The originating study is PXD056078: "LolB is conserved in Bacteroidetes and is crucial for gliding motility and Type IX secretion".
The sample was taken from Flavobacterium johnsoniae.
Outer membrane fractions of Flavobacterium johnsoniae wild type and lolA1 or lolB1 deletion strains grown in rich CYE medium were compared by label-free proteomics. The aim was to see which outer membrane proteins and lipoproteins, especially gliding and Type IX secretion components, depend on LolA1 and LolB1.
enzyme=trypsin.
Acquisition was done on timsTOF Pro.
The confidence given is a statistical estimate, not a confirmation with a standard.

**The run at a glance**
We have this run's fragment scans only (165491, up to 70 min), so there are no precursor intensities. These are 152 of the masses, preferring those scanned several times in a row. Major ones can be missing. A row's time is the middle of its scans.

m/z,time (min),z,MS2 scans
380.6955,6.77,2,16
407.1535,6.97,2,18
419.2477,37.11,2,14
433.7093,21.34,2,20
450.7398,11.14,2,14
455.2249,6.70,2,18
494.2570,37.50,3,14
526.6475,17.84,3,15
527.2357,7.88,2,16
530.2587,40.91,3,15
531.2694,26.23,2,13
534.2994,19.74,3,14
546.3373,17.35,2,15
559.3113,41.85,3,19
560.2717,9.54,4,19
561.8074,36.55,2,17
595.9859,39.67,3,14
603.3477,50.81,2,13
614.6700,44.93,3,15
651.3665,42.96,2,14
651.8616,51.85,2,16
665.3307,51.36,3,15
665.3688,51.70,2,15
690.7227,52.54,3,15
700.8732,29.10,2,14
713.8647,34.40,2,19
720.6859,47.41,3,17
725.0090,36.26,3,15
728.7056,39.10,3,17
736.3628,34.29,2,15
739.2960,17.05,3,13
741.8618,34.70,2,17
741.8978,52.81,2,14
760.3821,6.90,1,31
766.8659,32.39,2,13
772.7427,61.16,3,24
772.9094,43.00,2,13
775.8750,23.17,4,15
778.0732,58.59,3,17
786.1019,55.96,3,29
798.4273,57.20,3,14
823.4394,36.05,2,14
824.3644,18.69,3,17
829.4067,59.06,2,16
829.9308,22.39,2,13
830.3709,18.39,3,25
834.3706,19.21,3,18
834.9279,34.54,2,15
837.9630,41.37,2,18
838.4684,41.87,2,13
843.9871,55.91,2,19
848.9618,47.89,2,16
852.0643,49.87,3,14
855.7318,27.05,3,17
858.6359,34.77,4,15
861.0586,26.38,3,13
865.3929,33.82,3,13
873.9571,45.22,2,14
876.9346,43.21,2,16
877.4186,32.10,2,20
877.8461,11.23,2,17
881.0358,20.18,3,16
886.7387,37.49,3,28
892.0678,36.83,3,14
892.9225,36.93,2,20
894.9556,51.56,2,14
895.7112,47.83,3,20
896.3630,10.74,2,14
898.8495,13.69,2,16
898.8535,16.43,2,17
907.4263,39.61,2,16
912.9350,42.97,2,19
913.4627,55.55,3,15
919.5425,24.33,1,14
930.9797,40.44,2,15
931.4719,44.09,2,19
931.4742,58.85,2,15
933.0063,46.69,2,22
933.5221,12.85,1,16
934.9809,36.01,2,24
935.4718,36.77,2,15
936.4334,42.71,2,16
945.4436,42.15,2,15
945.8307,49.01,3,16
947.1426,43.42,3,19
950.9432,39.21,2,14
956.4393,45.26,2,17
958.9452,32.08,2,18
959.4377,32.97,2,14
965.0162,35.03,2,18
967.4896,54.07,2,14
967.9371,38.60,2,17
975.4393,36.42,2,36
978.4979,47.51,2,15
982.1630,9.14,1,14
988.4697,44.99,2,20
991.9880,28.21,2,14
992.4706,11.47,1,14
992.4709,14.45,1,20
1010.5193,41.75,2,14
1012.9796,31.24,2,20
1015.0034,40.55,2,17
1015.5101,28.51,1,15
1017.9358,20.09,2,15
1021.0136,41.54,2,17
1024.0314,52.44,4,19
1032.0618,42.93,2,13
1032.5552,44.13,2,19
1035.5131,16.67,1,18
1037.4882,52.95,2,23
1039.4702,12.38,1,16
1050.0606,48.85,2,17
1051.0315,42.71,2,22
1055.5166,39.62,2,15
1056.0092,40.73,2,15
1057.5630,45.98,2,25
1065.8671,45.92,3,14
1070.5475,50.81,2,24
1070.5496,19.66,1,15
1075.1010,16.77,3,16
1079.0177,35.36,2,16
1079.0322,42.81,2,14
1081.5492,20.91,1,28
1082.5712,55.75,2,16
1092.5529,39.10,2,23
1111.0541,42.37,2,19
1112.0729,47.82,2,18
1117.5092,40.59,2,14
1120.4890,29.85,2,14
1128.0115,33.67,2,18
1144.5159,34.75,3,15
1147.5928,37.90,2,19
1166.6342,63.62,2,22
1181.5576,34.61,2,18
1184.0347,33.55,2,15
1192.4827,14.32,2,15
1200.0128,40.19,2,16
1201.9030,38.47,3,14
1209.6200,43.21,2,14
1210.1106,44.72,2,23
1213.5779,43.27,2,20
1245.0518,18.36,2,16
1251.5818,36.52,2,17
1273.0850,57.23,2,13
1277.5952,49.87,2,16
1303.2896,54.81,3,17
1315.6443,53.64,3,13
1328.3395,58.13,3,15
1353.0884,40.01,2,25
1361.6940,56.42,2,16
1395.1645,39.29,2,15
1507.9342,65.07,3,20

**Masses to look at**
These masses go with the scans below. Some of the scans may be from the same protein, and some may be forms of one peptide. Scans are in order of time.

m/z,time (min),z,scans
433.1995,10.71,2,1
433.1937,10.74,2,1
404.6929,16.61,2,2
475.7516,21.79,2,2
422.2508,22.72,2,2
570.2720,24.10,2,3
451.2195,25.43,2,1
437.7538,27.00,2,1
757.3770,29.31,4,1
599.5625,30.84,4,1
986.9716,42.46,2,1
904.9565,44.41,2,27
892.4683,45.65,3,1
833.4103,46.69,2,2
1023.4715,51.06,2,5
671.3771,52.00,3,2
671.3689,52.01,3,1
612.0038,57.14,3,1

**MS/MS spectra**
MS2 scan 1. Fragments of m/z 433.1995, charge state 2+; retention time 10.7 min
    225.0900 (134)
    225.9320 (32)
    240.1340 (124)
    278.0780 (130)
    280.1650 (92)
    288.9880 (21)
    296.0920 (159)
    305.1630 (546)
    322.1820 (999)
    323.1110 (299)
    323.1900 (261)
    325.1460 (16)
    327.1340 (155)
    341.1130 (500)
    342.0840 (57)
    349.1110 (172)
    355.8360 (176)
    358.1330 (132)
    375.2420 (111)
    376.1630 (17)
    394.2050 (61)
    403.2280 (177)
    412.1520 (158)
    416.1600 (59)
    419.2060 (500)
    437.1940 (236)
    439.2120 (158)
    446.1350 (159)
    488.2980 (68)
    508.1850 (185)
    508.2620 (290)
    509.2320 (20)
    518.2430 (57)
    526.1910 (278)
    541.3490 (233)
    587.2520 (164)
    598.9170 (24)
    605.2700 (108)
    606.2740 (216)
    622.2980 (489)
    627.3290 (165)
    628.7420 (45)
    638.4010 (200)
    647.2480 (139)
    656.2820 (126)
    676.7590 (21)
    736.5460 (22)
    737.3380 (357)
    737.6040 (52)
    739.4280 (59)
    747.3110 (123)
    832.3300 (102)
Proposed sequence: QDNADFR (70%)
Assigned peaks:
m/z 322.1820: y2
m/z 622.2980: y5
m/z 358.1330: b3
m/z 305.1630: y2-NH3
m/z 419.2060: y3-H2O
m/z 605.2700: y5-NH3
m/z 341.1130: b3-NH3
m/z 412.1520: b4-NH3
m/z 526.1910: b5-H2O

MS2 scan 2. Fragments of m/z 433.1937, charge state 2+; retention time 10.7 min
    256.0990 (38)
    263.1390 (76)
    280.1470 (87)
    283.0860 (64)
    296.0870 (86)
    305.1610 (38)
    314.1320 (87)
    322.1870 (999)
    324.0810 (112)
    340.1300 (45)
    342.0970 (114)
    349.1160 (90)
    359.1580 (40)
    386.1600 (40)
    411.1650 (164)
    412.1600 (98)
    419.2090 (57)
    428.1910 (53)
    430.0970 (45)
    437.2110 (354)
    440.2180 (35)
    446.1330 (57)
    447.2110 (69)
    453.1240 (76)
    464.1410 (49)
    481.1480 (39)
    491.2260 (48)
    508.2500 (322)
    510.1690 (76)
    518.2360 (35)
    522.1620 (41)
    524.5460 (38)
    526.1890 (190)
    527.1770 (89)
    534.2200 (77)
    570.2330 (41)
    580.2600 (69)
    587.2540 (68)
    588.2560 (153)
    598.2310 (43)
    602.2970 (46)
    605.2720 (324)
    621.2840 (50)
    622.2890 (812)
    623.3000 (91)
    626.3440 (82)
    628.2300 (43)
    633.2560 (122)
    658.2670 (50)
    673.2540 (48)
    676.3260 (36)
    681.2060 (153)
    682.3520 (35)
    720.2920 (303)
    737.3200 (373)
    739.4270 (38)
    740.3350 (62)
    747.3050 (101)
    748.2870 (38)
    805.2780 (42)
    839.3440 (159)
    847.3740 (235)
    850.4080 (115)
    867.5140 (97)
Proposed sequence: QDNADFR (99%)
Assigned peaks:
m/z 322.1870: y2
m/z 437.2110: y3
m/z 508.2500: y4
m/z 622.2890: y5
m/z 737.3200: y6
m/z 305.1610: y2-NH3
m/z 491.2260: y4-NH3
m/z 605.2720: y5-NH3
m/z 720.2920: y6-NH3
m/z 411.1650: b4-H2O
m/z 526.1890: b5-H2O
m/z 527.1770: b5-NH3
m/z 673.2540: b6-H2O

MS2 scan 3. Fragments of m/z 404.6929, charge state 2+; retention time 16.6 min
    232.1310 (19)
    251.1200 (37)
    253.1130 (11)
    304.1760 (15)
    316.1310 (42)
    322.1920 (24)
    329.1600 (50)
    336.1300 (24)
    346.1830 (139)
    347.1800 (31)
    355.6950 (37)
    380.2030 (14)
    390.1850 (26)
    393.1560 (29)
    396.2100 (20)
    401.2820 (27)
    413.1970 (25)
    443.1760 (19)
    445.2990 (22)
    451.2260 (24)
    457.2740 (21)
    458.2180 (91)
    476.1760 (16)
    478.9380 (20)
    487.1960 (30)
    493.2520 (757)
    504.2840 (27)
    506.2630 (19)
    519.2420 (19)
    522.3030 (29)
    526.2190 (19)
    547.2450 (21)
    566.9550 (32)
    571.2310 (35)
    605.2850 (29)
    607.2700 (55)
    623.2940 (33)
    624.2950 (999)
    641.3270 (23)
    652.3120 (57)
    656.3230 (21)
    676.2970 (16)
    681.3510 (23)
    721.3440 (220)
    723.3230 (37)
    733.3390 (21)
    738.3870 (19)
Proposed sequence: SPMFNGR (99%)
Assigned peaks:
m/z 346.1830: y3
m/z 493.2520: y4
m/z 624.2950: y5
m/z 721.3440: y6
m/z 316.1310: b3
m/z 329.1600: y3-NH3
m/z 607.2700: y5-NH3
m/z 393.1560: int. MFN

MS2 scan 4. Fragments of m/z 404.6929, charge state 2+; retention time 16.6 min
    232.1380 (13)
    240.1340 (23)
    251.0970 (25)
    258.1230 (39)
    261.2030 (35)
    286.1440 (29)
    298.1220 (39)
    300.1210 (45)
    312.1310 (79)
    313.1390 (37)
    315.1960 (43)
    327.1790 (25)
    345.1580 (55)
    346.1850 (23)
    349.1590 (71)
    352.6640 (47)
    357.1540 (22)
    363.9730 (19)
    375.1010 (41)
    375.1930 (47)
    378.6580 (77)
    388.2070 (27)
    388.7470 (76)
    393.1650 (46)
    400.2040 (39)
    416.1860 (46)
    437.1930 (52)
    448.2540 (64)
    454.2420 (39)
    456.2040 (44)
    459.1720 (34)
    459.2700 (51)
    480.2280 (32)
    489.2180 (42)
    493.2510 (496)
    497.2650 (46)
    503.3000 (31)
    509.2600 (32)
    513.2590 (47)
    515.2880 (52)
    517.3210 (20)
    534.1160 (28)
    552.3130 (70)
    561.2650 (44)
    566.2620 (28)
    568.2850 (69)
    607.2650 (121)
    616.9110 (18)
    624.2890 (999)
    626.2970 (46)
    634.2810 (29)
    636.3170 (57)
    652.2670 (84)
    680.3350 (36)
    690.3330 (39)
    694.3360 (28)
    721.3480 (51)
The same precursor as scan 3 and at about the same time. Recurring here: that scan's y3, y4, y5 and y6.
Proposed sequence: SPMFNGR (99%)
Assigned peaks:
m/z 232.1380: y2
m/z 346.1850: y3
m/z 493.2510: y4
m/z 624.2890: y5
m/z 721.3480: y6
m/z 607.2650: y5-NH3
m/z 352.6640: y6-NH3++
m/z 298.1220: b3-H2O

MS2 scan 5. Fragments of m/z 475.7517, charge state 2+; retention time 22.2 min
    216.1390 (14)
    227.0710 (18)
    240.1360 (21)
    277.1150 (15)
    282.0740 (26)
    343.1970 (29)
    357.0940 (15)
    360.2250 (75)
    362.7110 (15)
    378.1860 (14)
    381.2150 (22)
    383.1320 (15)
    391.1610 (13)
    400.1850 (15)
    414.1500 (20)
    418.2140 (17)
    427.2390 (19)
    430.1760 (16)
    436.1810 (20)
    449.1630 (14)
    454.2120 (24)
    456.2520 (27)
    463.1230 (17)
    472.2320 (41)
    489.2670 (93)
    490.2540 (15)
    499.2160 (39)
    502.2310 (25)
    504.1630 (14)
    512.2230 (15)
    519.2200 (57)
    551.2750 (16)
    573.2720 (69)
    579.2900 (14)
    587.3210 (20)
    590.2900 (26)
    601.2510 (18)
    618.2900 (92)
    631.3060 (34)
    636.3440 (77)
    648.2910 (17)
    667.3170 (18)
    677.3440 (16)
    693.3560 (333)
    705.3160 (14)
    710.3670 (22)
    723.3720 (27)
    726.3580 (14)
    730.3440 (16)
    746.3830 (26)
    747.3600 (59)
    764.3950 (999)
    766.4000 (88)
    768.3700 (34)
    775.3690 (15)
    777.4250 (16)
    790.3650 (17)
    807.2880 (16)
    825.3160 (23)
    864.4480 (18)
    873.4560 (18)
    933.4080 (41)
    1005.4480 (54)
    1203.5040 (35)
Proposed sequence: SVAGFENVK (99%)
Assigned peaks:
m/z 360.2250: y3
m/z 489.2670: y4
m/z 693.3560: y6
m/z 764.3950: y7
m/z 705.3160: b7
m/z 343.1970: y3-NH3
m/z 746.3830: y7-H2O
m/z 747.3600: y7-NH3
m/z 240.1360: b3-H2O
m/z 573.2720: b6-H2O
m/z 391.1610: int. FEN

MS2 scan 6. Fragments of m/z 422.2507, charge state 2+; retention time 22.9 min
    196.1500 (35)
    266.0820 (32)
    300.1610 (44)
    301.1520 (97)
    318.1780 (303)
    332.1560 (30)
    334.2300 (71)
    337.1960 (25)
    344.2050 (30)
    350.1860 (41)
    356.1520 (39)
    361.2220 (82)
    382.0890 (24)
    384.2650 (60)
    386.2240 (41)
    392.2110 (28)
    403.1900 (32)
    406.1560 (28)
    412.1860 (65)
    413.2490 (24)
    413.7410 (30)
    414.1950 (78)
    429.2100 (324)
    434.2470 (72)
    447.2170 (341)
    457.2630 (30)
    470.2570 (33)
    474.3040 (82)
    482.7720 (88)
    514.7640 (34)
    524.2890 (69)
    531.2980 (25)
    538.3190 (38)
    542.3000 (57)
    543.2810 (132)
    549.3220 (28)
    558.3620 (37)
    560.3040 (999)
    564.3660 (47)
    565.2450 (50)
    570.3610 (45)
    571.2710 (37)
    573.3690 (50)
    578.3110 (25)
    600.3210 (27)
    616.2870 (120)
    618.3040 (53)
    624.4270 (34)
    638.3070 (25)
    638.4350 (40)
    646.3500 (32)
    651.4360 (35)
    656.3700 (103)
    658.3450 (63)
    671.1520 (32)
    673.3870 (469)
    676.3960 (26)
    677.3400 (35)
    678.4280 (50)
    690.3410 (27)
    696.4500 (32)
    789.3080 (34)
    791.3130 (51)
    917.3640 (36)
Proposed sequence: GLIIENGK (98%)
Assigned peaks:
m/z 318.1780: y3
m/z 447.2170: y4
m/z 560.3040: y5
m/z 673.3870: y6
m/z 337.1960: y6++
m/z 301.1520: y3-NH3
m/z 429.2100: y4-H2O
m/z 542.3000: y5-H2O
m/z 543.2810: y5-NH3
m/z 656.3700: y6-NH3
m/z 413.2490: p-H2O++
m/z 413.7410: p-NH3++
m/z 414.1950: int. IENG
m/z 470.2570: int. IIEN

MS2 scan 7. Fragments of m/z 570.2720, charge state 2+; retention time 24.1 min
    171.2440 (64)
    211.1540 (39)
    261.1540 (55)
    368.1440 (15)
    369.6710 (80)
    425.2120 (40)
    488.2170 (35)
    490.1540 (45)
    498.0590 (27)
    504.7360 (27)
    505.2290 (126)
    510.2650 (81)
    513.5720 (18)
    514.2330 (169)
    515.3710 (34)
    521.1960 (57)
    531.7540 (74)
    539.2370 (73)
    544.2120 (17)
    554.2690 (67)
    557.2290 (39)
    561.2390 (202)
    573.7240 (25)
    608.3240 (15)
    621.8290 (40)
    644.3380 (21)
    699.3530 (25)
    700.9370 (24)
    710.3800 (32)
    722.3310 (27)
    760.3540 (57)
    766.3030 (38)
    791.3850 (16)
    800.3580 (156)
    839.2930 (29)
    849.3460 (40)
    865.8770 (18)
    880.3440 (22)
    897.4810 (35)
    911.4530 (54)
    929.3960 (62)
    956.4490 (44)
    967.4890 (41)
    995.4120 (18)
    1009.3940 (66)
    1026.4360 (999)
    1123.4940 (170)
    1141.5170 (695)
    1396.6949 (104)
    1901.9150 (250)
Proposed sequence: IPENFDYNK (99%)
Assigned peaks:
m/z 261.1540: y2
m/z 539.2370: y4
m/z 800.3580: y6
m/z 929.3960: y7
m/z 1026.4360: y8
m/z 766.3030: int. PENFDY

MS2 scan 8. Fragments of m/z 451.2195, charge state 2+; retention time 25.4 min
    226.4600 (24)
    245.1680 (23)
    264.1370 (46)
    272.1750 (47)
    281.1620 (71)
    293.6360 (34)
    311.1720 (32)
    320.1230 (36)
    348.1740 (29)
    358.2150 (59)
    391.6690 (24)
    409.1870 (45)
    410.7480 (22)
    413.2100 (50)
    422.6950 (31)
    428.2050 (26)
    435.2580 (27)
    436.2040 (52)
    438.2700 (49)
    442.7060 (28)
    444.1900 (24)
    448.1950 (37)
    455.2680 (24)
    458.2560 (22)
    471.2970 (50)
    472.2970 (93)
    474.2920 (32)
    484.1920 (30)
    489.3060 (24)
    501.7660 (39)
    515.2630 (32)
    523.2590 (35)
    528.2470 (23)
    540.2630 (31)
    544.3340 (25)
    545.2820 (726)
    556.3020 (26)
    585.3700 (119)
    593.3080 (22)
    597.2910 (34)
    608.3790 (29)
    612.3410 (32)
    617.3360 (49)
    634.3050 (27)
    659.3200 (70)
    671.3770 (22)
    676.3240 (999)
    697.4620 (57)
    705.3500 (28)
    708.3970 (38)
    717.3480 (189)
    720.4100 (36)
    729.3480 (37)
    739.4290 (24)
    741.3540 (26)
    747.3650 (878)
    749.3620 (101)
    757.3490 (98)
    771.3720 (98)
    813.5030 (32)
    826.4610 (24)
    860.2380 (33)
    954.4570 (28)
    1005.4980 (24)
Proposed sequence: GPAMWSPR (95%)
Assigned peaks:
m/z 272.1750: y2
m/z 545.2820: y4
m/z 676.3240: y5
m/z 747.3650: y6
m/z 528.2470: y4-NH3
m/z 264.1370: y4-H2O++
m/z 729.3480: y6-H2O
m/z 442.7060: p-NH3++

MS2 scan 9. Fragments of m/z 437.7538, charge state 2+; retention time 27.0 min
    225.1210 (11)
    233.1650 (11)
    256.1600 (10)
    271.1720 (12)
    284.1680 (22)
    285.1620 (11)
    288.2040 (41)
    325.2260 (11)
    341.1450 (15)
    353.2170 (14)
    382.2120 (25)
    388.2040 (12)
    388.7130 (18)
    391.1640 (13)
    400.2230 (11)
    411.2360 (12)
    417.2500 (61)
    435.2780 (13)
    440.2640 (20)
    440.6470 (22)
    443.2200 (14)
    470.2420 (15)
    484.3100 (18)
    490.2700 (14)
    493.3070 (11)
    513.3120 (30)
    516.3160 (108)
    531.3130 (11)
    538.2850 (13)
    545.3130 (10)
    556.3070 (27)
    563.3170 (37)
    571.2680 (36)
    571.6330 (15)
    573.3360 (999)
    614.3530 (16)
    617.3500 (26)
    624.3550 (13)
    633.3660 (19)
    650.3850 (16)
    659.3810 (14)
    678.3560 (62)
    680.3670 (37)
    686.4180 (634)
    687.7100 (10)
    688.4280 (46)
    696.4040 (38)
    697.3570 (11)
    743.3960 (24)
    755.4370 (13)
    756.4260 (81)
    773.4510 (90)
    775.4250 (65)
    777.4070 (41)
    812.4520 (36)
Proposed sequence: TSLGVEIR (99%)
Assigned peaks:
m/z 288.2040: y2
m/z 417.2500: y3
m/z 516.3160: y4
m/z 573.3360: y5
m/z 686.4180: y6
m/z 773.4510: y7
m/z 271.1720: y2-NH3
m/z 400.2230: y3-NH3
m/z 556.3070: y5-NH3
m/z 755.4370: y7-H2O
m/z 756.4260: y7-NH3

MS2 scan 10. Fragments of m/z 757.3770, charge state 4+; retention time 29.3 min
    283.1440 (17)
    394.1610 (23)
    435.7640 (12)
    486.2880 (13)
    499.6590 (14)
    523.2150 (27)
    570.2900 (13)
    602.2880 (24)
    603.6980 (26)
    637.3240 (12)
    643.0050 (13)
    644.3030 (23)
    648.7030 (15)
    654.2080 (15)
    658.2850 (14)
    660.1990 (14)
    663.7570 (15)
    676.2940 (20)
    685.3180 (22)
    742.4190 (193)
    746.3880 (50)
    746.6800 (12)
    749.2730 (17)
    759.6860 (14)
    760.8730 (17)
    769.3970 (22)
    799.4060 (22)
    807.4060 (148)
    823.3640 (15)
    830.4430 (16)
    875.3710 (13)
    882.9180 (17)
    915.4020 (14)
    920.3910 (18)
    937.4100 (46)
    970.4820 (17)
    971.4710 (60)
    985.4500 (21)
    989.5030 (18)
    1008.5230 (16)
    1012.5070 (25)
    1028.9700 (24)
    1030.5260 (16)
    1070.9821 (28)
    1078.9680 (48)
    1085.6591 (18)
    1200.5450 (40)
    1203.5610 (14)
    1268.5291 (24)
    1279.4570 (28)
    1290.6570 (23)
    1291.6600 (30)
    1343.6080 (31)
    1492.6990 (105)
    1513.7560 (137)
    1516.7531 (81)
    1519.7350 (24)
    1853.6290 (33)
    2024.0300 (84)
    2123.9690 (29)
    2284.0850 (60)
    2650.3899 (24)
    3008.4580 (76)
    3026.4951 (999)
Proposed sequence: MNEEKGDAKPDKFSYSDLTKPLTQQR (90%)
Assigned peaks:
m/z 742.4190: y6
m/z 435.7640: y7++
m/z 486.2880: y8++
m/z 643.0050: y16+++
m/z 2024.0300: y17
m/z 1012.5070: y17++
m/z 875.3710: b8
m/z 1343.6080: b12
m/z 985.4500: b9-H2O
m/z 1513.7560: p++
m/z 3026.4951: p

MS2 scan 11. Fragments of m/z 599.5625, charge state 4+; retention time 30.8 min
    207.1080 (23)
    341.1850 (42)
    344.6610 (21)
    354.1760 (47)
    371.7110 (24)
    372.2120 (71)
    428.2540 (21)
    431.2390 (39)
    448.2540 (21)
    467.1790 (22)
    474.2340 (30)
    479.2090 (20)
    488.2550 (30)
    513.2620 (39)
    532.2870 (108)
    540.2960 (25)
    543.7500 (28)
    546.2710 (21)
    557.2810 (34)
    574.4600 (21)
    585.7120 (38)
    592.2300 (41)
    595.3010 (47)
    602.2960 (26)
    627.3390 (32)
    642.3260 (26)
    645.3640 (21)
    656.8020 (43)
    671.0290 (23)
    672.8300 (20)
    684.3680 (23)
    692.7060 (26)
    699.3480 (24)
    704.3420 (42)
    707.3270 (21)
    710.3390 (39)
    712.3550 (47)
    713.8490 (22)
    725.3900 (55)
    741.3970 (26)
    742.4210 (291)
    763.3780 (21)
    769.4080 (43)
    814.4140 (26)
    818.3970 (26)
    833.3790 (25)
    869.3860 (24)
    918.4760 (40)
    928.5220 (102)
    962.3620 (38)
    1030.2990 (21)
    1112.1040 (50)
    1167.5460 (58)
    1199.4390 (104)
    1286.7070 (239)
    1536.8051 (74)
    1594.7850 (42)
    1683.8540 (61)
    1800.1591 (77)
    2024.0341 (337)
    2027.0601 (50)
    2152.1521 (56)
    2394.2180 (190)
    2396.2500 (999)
Compared with scan 10, the neutral mass is about 631.26 Da lighter. Shared peaks include that scan's y6 and y17. Moved by the same mass: that scan's b12 to 712.3550 (b7 here).
Proposed sequence: GDAKPDKFSYSDLTKPLTQQR (99%)
Assigned peaks:
m/z 431.2390: y3
m/z 532.2870: y4
m/z 645.3640: y5
m/z 742.4210: y6
m/z 371.7110: y6++
m/z 1286.7070: y11
m/z 725.3900: y12++
m/z 1536.8051: y13
m/z 1683.8540: y14
m/z 2024.0341: y17
m/z 2152.1521: y18
m/z 1112.1040: y19++
m/z 712.3550: b7
m/z 354.1760: b4-H2O
m/z 546.2710: b10-H2O++
m/z 818.3970: b15-H2O++
m/z 684.3680: a7
m/z 595.3010: p-NH3++++
m/z 341.1850: int. KPD

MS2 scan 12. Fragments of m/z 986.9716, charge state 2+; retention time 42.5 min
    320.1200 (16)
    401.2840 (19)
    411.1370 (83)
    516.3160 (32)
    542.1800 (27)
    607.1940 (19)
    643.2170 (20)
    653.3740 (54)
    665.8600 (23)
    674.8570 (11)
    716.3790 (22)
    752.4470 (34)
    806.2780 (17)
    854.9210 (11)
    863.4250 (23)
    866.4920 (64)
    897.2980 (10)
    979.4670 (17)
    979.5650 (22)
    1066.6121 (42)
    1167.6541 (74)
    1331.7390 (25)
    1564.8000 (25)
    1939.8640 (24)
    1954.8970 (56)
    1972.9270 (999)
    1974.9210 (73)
Proposed sequence: SC(+57.02)YMTYTSLNVHDILR (99%)
Assigned peaks:
m/z 401.2840: y3
m/z 516.3160: y4
m/z 653.3740: y5
m/z 752.4470: y6
m/z 866.4920: y7
m/z 979.5650: y8
m/z 1066.6121: y9
m/z 1167.6541: y10
m/z 665.8600: y11++
m/z 716.3790: y12++
m/z 863.4250: y14++
m/z 411.1370: b3
m/z 542.1800: b4
m/z 643.2170: b5
m/z 806.2780: b6
m/z 854.9210: y14-NH3++
m/z 1972.9270: p

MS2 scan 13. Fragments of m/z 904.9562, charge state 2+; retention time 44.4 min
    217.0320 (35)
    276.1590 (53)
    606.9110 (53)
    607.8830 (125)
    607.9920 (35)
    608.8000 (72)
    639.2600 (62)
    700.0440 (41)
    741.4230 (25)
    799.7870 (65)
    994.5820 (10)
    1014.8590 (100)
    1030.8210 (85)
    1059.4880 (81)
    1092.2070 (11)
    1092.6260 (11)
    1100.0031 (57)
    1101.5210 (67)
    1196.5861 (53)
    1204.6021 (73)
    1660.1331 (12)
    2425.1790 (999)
Proposed sequence: none found

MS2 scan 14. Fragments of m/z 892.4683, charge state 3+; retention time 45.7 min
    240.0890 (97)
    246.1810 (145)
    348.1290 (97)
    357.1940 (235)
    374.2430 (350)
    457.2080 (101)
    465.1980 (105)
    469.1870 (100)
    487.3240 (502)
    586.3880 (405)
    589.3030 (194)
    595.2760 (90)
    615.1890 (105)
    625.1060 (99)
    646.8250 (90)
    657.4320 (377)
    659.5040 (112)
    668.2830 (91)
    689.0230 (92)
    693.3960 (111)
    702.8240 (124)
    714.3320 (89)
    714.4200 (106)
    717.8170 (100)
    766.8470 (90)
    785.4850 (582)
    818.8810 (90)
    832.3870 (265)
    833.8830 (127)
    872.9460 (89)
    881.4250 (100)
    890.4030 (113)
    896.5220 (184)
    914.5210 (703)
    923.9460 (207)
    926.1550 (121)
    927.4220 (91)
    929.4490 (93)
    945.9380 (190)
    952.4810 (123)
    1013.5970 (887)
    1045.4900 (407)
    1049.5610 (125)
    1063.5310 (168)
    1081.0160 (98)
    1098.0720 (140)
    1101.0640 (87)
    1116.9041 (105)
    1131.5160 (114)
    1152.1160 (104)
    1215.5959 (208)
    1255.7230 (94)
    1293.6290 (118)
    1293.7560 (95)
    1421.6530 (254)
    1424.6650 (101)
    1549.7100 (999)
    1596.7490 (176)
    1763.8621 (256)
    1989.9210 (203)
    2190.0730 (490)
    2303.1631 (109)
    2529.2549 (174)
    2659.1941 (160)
Proposed sequence: VDSYIKENNLDEEIVEQAVIQVK (99%)
Assigned peaks:
m/z 246.1810: y2
m/z 374.2430: y3
m/z 487.3240: y4
m/z 586.3880: y5
m/z 657.4320: y6
m/z 785.4850: y7
m/z 914.5210: y8
m/z 1013.5970: y9
m/z 1255.7230: y11
m/z 1049.5610: y18++
m/z 465.1980: b4
m/z 1549.7100: b13
m/z 881.4250: b15++
m/z 945.9380: b16++
m/z 1045.4900: b18++
m/z 1215.5959: b21++
m/z 2529.2549: b22
m/z 896.5220: y8-H2O
m/z 766.8470: b13-NH3++

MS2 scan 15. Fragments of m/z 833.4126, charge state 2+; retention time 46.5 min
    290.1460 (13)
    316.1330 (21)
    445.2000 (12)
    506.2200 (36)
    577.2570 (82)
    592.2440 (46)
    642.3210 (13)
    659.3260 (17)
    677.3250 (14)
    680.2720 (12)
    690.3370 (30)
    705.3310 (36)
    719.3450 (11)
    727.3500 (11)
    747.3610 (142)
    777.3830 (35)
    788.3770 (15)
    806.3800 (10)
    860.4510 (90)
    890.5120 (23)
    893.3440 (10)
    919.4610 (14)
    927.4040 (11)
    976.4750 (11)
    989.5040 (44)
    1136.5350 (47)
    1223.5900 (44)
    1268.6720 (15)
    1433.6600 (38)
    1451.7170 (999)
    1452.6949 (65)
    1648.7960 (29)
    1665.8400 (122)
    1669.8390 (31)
Proposed sequence: LTPMSFEIGLASEDR (99%)
Assigned peaks:
m/z 290.1460: y2
m/z 506.2200: y4
m/z 577.2570: y5
m/z 690.3370: y6
m/z 747.3610: y7
m/z 860.4510: y8
m/z 989.5040: y9
m/z 1223.5900: y11
m/z 677.3250: b6
m/z 806.3800: b7
m/z 919.4610: b8
m/z 976.4750: b9
m/z 1433.6600: y13-H2O
m/z 659.3260: b6-H2O
m/z 788.3770: b7-H2O
m/z 316.1330: int. PMS
m/z 592.2440: int. PMSFE
m/z 705.3310: int. PMSFEI

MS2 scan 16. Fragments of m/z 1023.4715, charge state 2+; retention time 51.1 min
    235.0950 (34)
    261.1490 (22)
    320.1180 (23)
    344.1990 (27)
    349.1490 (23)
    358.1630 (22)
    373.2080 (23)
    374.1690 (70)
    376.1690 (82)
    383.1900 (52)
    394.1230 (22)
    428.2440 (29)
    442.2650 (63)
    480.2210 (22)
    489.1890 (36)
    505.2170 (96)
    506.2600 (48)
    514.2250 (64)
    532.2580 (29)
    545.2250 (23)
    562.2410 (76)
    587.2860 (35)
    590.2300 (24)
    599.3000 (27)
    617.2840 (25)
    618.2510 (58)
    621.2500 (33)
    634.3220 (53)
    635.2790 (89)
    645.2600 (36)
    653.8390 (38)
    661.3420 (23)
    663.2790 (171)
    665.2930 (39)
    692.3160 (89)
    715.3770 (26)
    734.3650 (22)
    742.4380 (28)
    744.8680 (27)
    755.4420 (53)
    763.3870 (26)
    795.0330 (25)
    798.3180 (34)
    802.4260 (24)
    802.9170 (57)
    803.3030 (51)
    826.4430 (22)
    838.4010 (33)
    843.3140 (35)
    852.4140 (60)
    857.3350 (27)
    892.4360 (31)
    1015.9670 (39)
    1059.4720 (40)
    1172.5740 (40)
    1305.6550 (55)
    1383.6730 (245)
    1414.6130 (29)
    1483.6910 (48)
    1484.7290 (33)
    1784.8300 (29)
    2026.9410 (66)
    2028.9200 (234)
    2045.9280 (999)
Proposed sequence: MMLEGTPNLDFYQEMVK (99%)
Assigned peaks:
m/z 506.2600: y4
m/z 634.3220: y5
m/z 1059.4720: y8
m/z 1172.5740: y9
m/z 1383.6730: y11
m/z 1484.7290: y12
m/z 892.4360: y15++
m/z 376.1690: b3
m/z 505.2170: b4
m/z 562.2410: b5
m/z 663.2790: b6
m/z 617.2840: y5-NH3
m/z 358.1630: b3-H2O
m/z 235.0950: a2
m/z 587.2860: int. PNLDF

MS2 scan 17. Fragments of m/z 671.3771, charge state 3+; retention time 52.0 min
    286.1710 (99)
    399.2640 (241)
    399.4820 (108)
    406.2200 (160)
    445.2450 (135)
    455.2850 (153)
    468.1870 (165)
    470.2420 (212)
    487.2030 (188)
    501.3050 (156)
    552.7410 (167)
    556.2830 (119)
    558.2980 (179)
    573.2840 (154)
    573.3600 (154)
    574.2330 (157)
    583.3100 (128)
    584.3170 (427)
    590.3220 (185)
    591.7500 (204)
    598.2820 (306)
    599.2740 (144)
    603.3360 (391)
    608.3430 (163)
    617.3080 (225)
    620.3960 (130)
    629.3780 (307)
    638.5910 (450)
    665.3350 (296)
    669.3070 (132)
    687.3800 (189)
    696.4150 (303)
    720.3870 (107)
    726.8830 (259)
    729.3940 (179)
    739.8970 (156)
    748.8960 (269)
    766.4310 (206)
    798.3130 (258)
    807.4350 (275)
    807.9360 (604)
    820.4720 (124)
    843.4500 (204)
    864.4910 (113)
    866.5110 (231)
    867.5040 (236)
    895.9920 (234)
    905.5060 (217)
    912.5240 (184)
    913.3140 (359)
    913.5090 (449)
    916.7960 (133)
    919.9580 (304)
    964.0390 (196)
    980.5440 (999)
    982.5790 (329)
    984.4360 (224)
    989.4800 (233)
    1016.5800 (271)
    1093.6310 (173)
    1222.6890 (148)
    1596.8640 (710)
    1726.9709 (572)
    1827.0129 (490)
Proposed sequence: SVVLTNGTFLNGLIHIGEK (90%)
Assigned peaks:
m/z 583.3100: y5
m/z 696.4150: y6
m/z 866.5110: y8
m/z 980.5440: y9
m/z 1093.6310: y10
m/z 807.4350: y15++
m/z 1726.9709: y16
m/z 913.5090: y17++
m/z 286.1710: b3
m/z 399.2640: b4
m/z 1222.6890: y11-H2O
m/z 1596.8640: y15-NH3

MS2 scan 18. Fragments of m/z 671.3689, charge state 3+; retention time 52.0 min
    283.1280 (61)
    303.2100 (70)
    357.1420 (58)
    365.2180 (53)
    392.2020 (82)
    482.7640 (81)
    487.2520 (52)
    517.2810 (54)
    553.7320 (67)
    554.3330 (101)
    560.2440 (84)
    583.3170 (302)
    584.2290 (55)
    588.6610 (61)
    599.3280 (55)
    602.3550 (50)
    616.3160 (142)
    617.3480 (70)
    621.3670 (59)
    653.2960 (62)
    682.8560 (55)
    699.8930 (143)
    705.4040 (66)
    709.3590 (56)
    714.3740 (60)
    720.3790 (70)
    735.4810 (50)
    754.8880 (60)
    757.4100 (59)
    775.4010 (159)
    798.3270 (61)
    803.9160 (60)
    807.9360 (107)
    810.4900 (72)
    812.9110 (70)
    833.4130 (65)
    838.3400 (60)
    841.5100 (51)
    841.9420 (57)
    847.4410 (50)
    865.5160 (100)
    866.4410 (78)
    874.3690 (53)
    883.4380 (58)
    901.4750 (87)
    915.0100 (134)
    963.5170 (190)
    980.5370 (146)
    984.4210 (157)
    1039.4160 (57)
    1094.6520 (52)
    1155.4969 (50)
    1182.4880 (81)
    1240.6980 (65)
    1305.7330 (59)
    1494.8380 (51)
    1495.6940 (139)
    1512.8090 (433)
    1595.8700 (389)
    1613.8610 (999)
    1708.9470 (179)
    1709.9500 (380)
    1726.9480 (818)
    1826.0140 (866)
The same precursor as scan 17 and at about the same time. Recurring here: that scan's y5, y9 and y16.
Proposed sequence: SVVLTNGTFLNGLIHIGEK (90%)
Assigned peaks:
m/z 583.3170: y5
m/z 980.5370: y9
m/z 1240.6980: y11
m/z 699.8930: y13++
m/z 1512.8090: y14
m/z 1613.8610: y15
m/z 1726.9480: y16
m/z 1826.0140: y17
m/z 963.5170: y9-NH3
m/z 1708.9470: y16-H2O
m/z 901.4750: b9-H2O

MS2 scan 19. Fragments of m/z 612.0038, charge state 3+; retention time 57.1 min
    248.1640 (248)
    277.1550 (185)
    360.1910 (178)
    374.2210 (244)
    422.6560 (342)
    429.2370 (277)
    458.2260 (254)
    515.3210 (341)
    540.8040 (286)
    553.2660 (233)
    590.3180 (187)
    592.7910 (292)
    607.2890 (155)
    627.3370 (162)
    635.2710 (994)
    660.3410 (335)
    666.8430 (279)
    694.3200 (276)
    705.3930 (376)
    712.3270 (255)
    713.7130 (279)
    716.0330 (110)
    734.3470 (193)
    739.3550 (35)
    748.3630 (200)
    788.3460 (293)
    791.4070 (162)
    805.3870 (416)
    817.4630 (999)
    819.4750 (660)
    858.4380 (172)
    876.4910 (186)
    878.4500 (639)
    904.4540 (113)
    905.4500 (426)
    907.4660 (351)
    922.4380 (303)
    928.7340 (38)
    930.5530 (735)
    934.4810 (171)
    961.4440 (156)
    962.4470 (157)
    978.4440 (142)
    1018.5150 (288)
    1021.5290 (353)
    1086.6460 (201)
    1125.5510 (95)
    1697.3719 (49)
Proposed sequence: RDEAYIGVLIDDLITK (90%)
Assigned peaks:
m/z 248.1640: y2
m/z 817.4630: y7
m/z 930.5530: y8
m/z 515.3210: y9++
m/z 1086.6460: y10
m/z 635.2710: b5
m/z 748.3630: b6
m/z 805.3870: b7
m/z 904.4540: b8
m/z 788.3460: b7-NH3
m/z 607.2890: a5

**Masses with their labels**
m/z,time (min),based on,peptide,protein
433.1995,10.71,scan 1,QDNADFR (uncertain),"mnmG, if the peptide is right"
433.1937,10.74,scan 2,QDNADFR,mnmG
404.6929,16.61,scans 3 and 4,SPMFNGR,mnmG
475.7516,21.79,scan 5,SVAGFENVK,mnmG
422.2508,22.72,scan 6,GLIIENGK,mnmG
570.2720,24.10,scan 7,IPENFDYNK,mnmG
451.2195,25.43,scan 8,GPAMWSPR,mnmG
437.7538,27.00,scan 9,TSLGVEIR,mnmG
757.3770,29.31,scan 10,MNEEKGDAKPDKFSYSDLTKPLTQQR,mnmG
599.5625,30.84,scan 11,GDAKPDKFSYSDLTKPLTQQR,mnmG
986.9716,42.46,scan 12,SC(+57.02)YMTYTSLNVHDILR,mnmG
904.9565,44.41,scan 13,no label,-
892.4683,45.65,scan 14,VDSYIKENNLDEEIVEQAVIQVK,mnmG
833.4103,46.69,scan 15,LTPMSFEIGLASEDR,mnmG
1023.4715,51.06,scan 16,MMLEGTPNLDFYQEMVK,mnmG
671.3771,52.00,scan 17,SVVLTNGTFLNGLIHIGEK,mnmG
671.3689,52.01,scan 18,SVVLTNGTFLNGLIHIGEK,mnmG
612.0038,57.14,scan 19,RDEAYIGVLIDDLITK,mnmG

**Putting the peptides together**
- Scans 2, 3, 4, 5, 6, 7, 8, 9, 10, 11, 12, 14, 15, 16, 17, 18 and 19: 15 peptides of tRNA uridine 5-carboxymethylaminomethyl modification enzyme MnmG (mnmG, A5FL86). These scans cover residues 88-95, 109-133, 139-146, 149-167, 214-255, 261-267, 326-334, 404-419, 440-461, 527-549 and 572-580 of its 623 residues. Scan 1 may belong here too.